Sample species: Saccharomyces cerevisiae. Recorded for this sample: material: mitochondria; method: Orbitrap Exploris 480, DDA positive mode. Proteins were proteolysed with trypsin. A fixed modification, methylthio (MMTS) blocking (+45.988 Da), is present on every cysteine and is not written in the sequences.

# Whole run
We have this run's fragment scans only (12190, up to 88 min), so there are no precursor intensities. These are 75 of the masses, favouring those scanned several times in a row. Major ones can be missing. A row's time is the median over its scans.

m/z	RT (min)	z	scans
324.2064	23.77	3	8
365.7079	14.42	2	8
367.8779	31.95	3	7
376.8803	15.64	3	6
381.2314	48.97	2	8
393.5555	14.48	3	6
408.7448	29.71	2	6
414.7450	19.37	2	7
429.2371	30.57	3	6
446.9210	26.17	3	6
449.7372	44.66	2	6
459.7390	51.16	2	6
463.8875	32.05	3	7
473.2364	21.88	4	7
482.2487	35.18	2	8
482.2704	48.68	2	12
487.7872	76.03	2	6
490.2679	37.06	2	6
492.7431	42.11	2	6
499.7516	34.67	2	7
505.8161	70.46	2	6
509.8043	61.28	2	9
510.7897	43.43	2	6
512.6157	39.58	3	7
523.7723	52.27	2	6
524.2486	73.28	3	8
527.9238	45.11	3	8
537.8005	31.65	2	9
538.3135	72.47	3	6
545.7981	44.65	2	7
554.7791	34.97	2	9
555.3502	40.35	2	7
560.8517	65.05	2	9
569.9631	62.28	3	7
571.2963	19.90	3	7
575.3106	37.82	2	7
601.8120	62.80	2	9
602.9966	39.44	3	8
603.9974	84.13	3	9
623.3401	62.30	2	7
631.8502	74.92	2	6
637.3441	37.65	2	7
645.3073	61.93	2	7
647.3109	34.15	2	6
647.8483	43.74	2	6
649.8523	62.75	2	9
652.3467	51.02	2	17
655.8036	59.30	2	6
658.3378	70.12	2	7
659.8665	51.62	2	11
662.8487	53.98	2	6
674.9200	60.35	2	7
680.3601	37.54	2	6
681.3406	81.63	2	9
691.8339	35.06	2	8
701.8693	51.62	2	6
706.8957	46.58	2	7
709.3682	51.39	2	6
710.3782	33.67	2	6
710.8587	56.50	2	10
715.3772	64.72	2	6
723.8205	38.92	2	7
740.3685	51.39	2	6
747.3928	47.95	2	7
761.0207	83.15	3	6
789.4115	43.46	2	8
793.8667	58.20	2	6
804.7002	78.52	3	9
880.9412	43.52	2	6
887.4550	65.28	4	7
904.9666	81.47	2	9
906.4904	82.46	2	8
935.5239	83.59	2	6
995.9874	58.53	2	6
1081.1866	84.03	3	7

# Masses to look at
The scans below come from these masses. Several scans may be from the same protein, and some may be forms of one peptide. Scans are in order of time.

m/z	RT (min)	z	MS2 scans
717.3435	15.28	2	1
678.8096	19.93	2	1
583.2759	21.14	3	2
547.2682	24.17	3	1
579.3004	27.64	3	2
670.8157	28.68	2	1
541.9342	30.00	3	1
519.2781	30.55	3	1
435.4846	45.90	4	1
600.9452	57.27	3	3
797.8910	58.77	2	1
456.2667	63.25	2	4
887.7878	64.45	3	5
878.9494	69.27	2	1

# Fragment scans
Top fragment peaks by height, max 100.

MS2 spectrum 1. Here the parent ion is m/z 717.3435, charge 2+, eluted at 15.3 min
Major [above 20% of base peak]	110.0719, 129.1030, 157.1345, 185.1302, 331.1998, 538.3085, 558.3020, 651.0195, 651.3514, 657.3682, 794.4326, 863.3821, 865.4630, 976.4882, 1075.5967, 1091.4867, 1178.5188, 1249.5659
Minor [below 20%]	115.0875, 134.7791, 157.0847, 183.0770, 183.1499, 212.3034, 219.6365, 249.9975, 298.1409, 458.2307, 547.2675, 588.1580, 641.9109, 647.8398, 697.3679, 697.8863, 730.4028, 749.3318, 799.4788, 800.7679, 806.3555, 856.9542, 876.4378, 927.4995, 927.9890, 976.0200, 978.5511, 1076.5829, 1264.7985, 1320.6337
Interpreted peaks:
y1-H2O: 129.1030
a2: 157.1345
b2: 185.1302
y3: 331.1998
b5: 458.2307
y5: 547.2675
y7: 749.3318
y8: 863.3821
y10: 1091.4867
y11: 1178.5188
y12: 1249.5659
What it could be:
1. IAASDINSDSEPSK (confident)
Source protein: Ubiquitin carboxyl-terminal hydrolase 13 (UBP13, P38187)

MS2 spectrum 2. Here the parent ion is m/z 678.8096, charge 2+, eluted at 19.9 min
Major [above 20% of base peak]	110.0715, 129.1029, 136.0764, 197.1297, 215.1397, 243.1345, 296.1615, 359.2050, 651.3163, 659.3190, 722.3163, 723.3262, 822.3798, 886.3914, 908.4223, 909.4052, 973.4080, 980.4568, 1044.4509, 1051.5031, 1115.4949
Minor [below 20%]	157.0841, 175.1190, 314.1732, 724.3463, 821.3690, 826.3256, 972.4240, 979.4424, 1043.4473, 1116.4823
Interpreted peaks:
immonium Y: 136.0764
y1: 175.1190
a2: 215.1397
b2: 243.1345
b3-H2O: 296.1615
b3: 314.1732
y3: 359.2050
y6: 722.3163
y8: 972.4240
y9: 1043.4473
What it could be:
1. ELAASYDTM[Oxidation]PSR (confident)
Source protein: Uncharacterized peptide chain release factor-like protein YLR281C, mitochondrial (YLR281C, Q05863)

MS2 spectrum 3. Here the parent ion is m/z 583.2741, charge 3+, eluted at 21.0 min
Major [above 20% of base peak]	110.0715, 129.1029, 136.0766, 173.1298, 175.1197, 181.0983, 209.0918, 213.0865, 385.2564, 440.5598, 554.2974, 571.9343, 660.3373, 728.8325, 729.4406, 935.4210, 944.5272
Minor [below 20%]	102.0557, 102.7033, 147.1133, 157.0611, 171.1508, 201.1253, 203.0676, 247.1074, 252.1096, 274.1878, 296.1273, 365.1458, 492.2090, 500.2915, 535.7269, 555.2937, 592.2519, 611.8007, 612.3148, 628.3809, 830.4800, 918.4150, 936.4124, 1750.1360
Interpreted peaks:
a1: 102.0557
immonium Y: 136.0766
y1: 175.1197
SD internal: 203.0676
b2-H2O: 209.0918
DP internal: 213.0865
b3-H2O: 296.1273
y3: 385.2564
y4: 500.2915
y9^2: 554.2974
y5: 628.3809
y11^2: 660.3373
y6: 729.4406
y7: 830.4800
y8: 944.5272
What it could be:
1. EPSDPDYNTTKDPLR (confident)
Source protein: GDP-Man:Man(3)GlcNAc(2)-PP-Dol alpha-1,2-mannosyltransferase (ALG11, P53954)

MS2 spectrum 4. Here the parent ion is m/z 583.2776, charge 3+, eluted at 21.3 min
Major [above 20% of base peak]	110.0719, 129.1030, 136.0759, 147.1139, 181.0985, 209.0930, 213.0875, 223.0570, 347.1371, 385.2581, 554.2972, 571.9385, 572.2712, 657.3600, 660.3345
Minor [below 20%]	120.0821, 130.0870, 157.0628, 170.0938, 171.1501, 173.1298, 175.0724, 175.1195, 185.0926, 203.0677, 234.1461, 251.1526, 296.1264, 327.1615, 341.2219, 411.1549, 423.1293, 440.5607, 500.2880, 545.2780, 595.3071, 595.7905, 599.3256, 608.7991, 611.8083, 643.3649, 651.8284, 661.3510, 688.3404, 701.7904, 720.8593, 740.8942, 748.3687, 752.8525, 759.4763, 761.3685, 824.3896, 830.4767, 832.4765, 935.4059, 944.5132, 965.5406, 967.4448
The same precursor as scan 3 and at about the same time. The peaks in common include that scan's y1, y3, y4, y7, y8, y9^2 and y11^2.
Interpreted peaks:
immonium Y: 136.0759
y1: 175.1195
b2-H2O: 209.0930
b3-H2O: 296.1264
y3: 385.2581
b4-H2O: 411.1549
y4: 500.2880
y9^2: 554.2972
y10^2: 611.8083
y11-NH3^2: 651.8284
y11^2: 660.3345
y13-NH3^2: 752.8525
y13^2: 761.3685
y7: 830.4767
y8: 944.5132
What it could be:
1. EPSDPDYNTTKDPLR (confident)
Source protein: GDP-Man:Man(3)GlcNAc(2)-PP-Dol alpha-1,2-mannosyltransferase (ALG11, P53954)

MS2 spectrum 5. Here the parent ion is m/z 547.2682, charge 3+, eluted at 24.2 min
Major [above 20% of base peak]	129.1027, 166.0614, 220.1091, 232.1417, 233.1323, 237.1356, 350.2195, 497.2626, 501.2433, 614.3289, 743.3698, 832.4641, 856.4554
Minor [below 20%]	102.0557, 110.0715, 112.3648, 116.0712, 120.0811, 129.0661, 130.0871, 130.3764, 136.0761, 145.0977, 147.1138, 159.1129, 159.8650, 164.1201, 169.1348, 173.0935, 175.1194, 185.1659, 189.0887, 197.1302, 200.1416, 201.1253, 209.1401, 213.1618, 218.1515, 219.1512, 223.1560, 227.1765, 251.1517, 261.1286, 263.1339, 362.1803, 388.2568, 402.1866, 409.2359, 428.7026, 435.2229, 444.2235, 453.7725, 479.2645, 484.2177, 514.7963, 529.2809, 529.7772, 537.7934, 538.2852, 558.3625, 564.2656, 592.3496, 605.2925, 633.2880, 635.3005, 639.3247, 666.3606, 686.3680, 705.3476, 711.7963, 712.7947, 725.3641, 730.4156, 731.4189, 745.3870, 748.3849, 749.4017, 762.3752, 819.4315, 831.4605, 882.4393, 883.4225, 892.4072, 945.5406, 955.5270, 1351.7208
Interpreted peaks:
immonium E: 102.0557
y1-H2O: 129.1027
y1-NH3: 130.0871
y1: 147.1138
b7-H2O^2: 402.1866
y4: 435.2229
y5: 564.2656
b5: 633.2880
y6: 635.3005
y7: 748.3849
y8: 819.4315
b8: 892.4072
What it could be:
1. KM[Oxidation]DEISTALAENSSK (probable)
Source protein: Protein phosphatase 2C homolog 7, mitochondrial (PTC7, P38797)

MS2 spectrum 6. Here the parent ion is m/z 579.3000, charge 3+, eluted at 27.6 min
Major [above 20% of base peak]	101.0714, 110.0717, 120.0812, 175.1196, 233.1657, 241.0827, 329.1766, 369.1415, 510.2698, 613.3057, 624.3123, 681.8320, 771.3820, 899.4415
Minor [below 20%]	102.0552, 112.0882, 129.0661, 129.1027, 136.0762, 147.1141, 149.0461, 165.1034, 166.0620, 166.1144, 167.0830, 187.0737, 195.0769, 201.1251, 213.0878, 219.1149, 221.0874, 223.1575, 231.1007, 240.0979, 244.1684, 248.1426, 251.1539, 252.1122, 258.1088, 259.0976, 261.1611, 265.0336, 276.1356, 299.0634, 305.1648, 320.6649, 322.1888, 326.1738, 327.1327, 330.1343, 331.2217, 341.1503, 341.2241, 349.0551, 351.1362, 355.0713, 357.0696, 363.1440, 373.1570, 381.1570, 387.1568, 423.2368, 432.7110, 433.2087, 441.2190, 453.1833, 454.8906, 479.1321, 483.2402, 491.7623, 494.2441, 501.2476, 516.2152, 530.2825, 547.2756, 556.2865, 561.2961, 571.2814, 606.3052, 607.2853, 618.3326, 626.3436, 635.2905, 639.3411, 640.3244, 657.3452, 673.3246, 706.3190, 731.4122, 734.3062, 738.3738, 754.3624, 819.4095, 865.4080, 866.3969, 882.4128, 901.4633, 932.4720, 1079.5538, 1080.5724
Interpreted peaks:
immonium E: 102.0552
immonium H: 110.0717
immonium R-NH3: 112.0882
immonium F: 120.0812
y2^2: 166.1144
y1: 175.1196
a2: 233.1657
b2: 261.1611
y5-NH3^2: 320.6649
PID internal: 326.1738
DPN internal: 327.1327
y5^2: 329.1766
y2: 331.2217
y11^3: 454.8906
y8^2: 491.7623
y13^3: 530.2825
y9-H2O^2: 547.2756
y9^2: 556.2865
y10^2: 613.3057
y5-H2O: 639.3411
y5-NH3: 640.3244
y5: 657.3452
y11-NH3^2: 673.3246
y11^2: 681.8320
y12^2: 738.3738
y6-H2O: 754.3624
b9: 1079.5538
What it could be:
1. FLIHNEPIDPNDRR (confident)
Source protein: Long-chain-fatty-acid--CoA ligase 3 (FAA3, P39002)

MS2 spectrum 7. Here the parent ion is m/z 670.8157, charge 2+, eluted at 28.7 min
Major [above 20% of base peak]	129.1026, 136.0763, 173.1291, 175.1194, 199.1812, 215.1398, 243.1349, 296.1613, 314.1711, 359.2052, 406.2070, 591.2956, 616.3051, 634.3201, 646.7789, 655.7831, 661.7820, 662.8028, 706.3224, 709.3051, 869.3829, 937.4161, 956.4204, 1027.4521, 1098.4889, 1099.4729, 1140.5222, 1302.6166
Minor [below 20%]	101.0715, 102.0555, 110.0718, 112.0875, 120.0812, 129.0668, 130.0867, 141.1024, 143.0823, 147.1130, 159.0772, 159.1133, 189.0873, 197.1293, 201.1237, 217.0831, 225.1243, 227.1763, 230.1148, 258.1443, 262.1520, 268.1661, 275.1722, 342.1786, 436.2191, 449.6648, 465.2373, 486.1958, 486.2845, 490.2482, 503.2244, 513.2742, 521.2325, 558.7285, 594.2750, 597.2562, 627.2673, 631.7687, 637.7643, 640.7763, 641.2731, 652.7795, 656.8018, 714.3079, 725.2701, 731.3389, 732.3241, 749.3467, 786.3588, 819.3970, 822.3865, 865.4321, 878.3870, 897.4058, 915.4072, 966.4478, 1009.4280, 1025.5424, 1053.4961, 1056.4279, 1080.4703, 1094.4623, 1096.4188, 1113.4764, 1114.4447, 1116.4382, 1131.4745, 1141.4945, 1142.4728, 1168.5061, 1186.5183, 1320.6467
Compared with scan 2, this peptide measures about 15.99 Da lighter. Recurring here: that scan's b2, b3, y1 and y3. Moved by the same mass: that scan's y6 to 706.3224, y8 to 956.4204, y9 to 1027.4521.
Interpreted peaks:
a1: 102.0555
immonium R-NH3: 112.0875
immonium Y: 136.0763
y1: 175.1194
a2: 215.1398
b2-H2O: 225.1243
AAS internal: 230.1148
b2: 243.1349
y2: 262.1520
b3-H2O: 296.1613
b3: 314.1711
y3-NH3: 342.1786
y3: 359.2052
y4: 490.2482
y5: 591.2956
y6: 706.3224
b7-H2O: 732.3241
y7: 869.3829
y8: 956.4204
y9-H2O: 1009.4280
y9: 1027.4521
y10-H2O: 1080.4703
y10: 1098.4889
What it could be:
1. ELAASYDTMPSR (probable)
Source protein: Uncharacterized peptide chain release factor-like protein YLR281C, mitochondrial (YLR281C, Q05863)

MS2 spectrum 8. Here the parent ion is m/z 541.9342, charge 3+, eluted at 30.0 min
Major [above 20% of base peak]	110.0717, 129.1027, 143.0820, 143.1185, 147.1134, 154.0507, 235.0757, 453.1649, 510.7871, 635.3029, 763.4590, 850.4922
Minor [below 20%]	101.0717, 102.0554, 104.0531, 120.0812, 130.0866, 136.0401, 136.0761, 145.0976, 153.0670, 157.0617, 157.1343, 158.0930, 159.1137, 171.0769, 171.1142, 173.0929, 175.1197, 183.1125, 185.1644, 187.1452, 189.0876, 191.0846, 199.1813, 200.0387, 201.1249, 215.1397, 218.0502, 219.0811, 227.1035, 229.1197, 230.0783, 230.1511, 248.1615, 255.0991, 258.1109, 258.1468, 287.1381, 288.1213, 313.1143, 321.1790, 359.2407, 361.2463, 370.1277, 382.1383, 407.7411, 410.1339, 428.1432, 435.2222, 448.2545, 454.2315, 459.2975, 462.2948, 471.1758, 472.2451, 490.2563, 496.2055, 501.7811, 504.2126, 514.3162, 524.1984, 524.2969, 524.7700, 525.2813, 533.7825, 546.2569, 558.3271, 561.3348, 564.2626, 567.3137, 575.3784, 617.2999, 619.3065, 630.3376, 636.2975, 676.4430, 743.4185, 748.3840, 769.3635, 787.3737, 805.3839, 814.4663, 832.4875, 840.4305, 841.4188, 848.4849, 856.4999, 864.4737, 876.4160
Compared with scan 5, the neutral mass is about 16.00 Da lighter. The peaks in common include that scan's y1, y4, y5, y6 and y7. Shifted by that mass: that scan's b5 to 617.2999, b8 to 876.4160.
Interpreted peaks:
immonium E: 102.0554
immonium M: 104.0531
y1-H2O: 129.1027
y1-NH3: 130.0866
y1: 147.1134
y3: 321.1790
y4: 435.2222
b4: 504.2126
y5-H2O: 546.2569
y5: 564.2626
b5: 617.2999
y6: 635.3029
y7: 748.3840
b7-H2O: 787.3737
b7: 805.3839
b8: 876.4160
What it could be:
1. KMDEISTALAENSSK (probable)
Source protein: Protein phosphatase 2C homolog 7, mitochondrial (PTC7, P38797)

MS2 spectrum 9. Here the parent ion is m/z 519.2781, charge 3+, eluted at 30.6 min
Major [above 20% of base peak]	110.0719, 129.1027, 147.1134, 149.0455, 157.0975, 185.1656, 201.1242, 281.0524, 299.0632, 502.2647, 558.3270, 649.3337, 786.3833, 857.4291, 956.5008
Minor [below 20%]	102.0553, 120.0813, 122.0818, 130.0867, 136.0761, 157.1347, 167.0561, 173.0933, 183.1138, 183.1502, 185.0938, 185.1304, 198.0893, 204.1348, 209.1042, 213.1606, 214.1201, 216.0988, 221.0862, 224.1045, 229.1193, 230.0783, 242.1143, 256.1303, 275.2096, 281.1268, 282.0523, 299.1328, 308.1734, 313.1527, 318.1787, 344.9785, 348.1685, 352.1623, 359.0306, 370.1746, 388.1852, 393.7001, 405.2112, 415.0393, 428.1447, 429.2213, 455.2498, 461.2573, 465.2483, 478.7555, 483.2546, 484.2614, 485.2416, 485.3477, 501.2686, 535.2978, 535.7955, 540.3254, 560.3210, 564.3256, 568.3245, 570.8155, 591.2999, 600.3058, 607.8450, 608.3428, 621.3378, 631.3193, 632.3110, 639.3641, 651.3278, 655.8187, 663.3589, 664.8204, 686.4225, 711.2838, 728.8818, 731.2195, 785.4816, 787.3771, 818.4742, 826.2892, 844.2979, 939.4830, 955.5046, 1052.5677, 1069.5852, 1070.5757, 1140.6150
Interpreted peaks:
immonium H: 110.0719
immonium F: 120.0813
a2: 129.1027
y1-NH3: 130.0867
y1: 147.1134
b2: 157.0975
AI-CO internal: 157.1347
TA internal: 173.0933
PS internal: 185.0938
AI internal: 185.1304
IV-CO internal: 185.1656
GGT-H2O internal: 198.0893
y2: 204.1348
AH internal: 209.1042
IV internal: 213.1606
b3: 214.1201
GGT internal: 216.0988
VAH internal: 308.1734
y3: 318.1787
y4-NH3: 388.1852
y7^2: 393.7001
y4: 405.2112
y8^2: 429.2213
y9^2: 478.7555
y5-NH3: 485.2416
y5: 502.2647
y10^2: 535.2978
y10^2 isotope: 535.7955
y11^2: 570.8155
y12^2: 621.3378
y6-H2O: 631.3193
y6-NH3: 632.3110
y6: 649.3337
y15^2: 728.8818
y7: 786.3833
y8: 857.4291
y9-NH3: 939.4830
y9: 956.5008
y10-NH3: 1052.5677
y10: 1069.5852
y11: 1140.6150
What it could be:
1. VGGTTAIVAHFPSNGK (confident)
Source protein: Protein phosphatase 2C homolog 7, mitochondrial (PTC7, P38797)

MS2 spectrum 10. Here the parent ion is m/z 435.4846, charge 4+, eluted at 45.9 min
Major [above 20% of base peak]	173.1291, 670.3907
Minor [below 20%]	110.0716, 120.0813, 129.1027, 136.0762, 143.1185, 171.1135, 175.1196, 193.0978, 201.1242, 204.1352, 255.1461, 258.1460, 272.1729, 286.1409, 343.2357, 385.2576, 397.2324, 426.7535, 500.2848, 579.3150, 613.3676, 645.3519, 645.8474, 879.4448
Interpreted peaks:
immonium H: 110.0716
immonium F: 120.0813
y1-H2O: 129.1027
immonium Y: 136.0762
a2: 193.0978
y2: 204.1352
y5: 579.3150
y11^2: 645.3519
y11^2 isotope: 645.8474
y7: 879.4448
What it could be:
1. GYTKPSLLYHFVEGK (probable)
Source protein: FAS1 domain-containing protein YLR001C (YLR001C, Q07895)

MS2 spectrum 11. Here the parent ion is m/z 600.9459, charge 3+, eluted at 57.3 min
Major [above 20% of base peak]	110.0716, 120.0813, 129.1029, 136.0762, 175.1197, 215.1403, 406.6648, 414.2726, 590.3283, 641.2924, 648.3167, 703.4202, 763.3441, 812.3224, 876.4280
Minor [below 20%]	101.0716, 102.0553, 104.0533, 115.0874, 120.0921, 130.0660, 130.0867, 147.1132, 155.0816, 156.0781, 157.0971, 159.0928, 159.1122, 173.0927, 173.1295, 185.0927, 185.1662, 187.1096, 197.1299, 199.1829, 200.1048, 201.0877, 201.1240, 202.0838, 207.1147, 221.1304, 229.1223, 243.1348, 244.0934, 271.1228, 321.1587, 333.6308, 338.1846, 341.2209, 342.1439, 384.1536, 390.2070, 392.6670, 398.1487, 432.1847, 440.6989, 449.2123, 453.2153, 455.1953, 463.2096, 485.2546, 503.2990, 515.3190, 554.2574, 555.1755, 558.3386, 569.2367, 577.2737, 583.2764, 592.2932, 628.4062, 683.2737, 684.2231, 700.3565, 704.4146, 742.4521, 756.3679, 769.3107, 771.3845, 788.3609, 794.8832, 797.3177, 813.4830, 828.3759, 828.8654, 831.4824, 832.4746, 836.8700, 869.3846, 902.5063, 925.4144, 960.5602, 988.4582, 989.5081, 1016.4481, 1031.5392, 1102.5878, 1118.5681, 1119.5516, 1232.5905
Interpreted peaks:
immonium E: 102.0553
immonium H: 110.0716
immonium F: 120.0813
immonium Y: 136.0762
PG internal: 155.0816
y1: 175.1197
y3^2: 243.1348
NE internal: 244.0934
y2-NH3: 321.1587
b6-NH3^2: 333.6308
y2: 338.1846
b6^2: 342.1439
b7-NH3^2: 398.1487
b7^2: 406.6648
b8^2: 463.2096
y3: 485.2546
b5: 569.2367
y4: 648.3167
b6: 683.2737
PGCHNE internal: 684.2231
y5: 763.3441
b7: 812.3224
y13^2: 836.8700
y6: 876.4280
b8: 925.4144
y7: 989.5081
y8: 1118.5681
y9: 1232.5905
What it could be:
1. KPGCHNEILDYFYR (confident)
Source protein: Phosphatidylglycerophosphatase GEP4, mitochondrial (GEP4, P38812)

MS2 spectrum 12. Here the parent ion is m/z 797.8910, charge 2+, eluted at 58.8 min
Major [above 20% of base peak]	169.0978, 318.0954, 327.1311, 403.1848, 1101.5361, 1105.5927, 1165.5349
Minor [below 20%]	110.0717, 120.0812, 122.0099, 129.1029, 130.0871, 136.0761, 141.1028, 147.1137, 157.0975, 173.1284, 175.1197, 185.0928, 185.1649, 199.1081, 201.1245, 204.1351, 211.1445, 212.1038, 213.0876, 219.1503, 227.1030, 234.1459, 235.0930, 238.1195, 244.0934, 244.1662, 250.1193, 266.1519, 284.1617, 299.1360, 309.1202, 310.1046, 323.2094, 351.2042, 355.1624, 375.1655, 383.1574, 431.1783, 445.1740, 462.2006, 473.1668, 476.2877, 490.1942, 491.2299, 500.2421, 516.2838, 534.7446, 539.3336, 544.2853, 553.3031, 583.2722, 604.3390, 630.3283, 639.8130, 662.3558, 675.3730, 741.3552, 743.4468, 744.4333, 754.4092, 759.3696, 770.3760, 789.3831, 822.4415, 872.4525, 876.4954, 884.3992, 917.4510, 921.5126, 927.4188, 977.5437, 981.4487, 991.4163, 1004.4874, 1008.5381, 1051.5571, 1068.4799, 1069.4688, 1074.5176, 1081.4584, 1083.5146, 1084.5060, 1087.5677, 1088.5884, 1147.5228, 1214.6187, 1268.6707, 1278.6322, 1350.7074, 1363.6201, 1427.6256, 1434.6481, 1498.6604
Interpreted peaks:
immonium F: 120.0812
y1-H2O: 129.1029
y1-NH3: 130.0871
immonium Y: 136.0761
y1: 147.1137
a2: 185.0928
b2: 213.0876
y2: 234.1459
PSV-H2O internal: 266.1519
PSV internal: 284.1617
a3: 299.1360
b3-H2O: 309.1202
b3-NH3: 310.1046
b3: 327.1311
PNY internal: 375.1655
a4: 462.2006
b4-NH3: 473.1668
b4: 490.1942
y10^2: 553.3031
y5: 604.3390
PSVFAQ internal: 630.3283
y6: 675.3730
precursor-NH3^2: 789.3831
y7: 822.4415
y8: 921.5126
y9: 1008.5381
y10-H2O: 1087.5677
y10: 1105.5927
y11: 1268.6707
What it could be:
1. DPNYPSVFAQEISK (confident)
Source protein: Protein phosphatase 2C homolog 7, mitochondrial (PTC7, P38797)

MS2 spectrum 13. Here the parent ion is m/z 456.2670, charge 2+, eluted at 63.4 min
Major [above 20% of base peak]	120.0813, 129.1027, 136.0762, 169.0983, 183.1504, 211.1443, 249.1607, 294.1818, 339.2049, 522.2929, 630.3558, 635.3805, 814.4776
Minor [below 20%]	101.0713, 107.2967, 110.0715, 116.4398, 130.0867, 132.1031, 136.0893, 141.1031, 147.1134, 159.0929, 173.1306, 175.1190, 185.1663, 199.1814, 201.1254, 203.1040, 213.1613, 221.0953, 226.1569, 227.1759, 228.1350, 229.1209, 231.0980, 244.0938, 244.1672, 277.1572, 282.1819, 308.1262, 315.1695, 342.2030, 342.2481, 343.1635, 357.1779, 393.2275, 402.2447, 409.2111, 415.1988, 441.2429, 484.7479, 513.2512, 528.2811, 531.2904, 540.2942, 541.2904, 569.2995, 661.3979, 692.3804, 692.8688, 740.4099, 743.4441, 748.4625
Interpreted peaks:
immonium F: 120.0813
y1-H2O: 129.1027
y1-NH3: 130.0867
immonium Y: 136.0762
y1: 147.1134
a2: 249.1607
b2: 277.1572
y2: 294.1818
ILD internal: 342.2030
y3: 409.2111
y4: 522.2929
y5: 635.3805
y6: 748.4625
What it could be:
1. YLILDFK (confident)
Source protein: Vacuolar basic amino acid transporter VSB1 (VSB1, P53273)

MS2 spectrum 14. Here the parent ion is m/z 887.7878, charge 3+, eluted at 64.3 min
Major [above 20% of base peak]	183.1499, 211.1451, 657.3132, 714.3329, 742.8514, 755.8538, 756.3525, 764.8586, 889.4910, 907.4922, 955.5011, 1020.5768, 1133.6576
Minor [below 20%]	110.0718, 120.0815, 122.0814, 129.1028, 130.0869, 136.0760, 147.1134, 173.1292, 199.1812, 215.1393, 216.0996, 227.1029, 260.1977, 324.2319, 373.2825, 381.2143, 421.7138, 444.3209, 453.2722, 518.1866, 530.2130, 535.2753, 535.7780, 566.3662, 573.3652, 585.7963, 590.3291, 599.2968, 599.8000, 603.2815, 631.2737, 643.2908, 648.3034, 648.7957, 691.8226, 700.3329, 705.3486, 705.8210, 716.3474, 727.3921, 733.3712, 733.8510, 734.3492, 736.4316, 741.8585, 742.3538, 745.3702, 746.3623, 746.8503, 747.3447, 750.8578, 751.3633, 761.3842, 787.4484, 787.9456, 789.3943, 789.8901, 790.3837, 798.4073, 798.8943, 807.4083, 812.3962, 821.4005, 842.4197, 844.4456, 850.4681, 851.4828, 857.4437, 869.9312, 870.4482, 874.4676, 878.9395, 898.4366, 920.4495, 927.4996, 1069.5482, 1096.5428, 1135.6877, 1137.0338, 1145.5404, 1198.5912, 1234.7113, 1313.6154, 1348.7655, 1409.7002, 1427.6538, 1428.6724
Interpreted peaks: none made
What it could be: unassigned

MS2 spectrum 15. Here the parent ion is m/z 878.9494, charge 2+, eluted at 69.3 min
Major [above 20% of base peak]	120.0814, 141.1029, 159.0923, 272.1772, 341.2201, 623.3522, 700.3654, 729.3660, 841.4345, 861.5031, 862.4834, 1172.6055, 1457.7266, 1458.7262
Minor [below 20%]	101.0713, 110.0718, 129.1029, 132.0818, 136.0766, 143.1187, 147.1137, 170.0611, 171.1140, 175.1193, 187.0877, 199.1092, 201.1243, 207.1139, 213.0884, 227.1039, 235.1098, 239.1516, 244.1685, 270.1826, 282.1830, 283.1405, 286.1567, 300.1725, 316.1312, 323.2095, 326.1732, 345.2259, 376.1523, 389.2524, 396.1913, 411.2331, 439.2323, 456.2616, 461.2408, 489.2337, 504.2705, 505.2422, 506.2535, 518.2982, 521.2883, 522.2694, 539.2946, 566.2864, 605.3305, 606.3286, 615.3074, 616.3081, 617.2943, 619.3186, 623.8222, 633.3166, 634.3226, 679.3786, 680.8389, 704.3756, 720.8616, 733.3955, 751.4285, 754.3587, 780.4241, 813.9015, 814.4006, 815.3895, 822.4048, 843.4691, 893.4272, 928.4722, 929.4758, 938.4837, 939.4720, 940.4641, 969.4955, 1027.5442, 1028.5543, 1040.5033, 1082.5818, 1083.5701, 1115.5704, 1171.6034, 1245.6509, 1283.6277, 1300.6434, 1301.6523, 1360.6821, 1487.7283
Interpreted peaks:
immonium Q: 101.0713
immonium H: 110.0718
immonium Y: 136.0766
immonium W: 159.0923
y1: 175.1193
a2: 272.1772
b2: 300.1725
PDY internal: 376.1523
y3: 389.2524
PDYL internal: 489.2337
y4: 518.2982
PDYLQ internal: 617.2943
y10^2: 680.8389
y5: 704.3756
y11^2: 729.3660
PDYLQH internal: 754.3587
y12^2: 822.4048
y6: 841.4345
y7: 969.4955
y8: 1082.5818
y9: 1245.6509
y10: 1360.6821
y11: 1457.7266
y11 isotope: 1458.7262
What it could be:
1. IWPDYLQHWETLR (probable)
Source protein: Phosphatidylglycerophosphatase GEP4, mitochondrial (GEP4, P38812)

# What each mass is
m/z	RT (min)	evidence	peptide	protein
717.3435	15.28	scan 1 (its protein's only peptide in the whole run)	IAASDINSDSEPSK	UBP13 (rests on one peptide)
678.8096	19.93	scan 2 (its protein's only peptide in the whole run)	ELAASYDTM[Oxidation]PSR	YLR281C (rests on one peptide)
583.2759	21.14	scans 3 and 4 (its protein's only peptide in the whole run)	EPSDPDYNTTKDPLR	ALG11 (rests on one peptide)
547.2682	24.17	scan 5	KM[Oxidation]DEISTALAENSSK	PTC7
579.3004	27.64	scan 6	FLIHNEPIDPNDRR	FAA3
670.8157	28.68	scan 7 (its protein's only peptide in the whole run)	ELAASYDTMPSR	YLR281C (rests on one peptide)
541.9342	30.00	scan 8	KMDEISTALAENSSK	PTC7
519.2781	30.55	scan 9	VGGTTAIVAHFPSNGK	PTC7
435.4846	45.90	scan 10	GYTKPSLLYHFVEGK	YLR001C
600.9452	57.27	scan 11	KPGCHNEILDYFYR	GEP4
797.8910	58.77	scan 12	DPNYPSVFAQEISK	PTC7
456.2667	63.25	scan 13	YLILDFK	VSB1
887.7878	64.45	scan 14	no label	-
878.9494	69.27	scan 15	IWPDYLQHWETLR	GEP4

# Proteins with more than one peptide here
- Scans 5, 8, 9 and 12: 3 peptides of Protein phosphatase 2C homolog 7, mitochondrial (PTC7, P38797). These scans cover residues 131-145, 170-185 and 308-321 of its 343 residues.
- Scans 11 and 15: 2 peptides of Phosphatidylglycerophosphatase GEP4, mitochondrial (GEP4, P38812). These scans cover residues 58-70 and 114-127 of its 185 residues.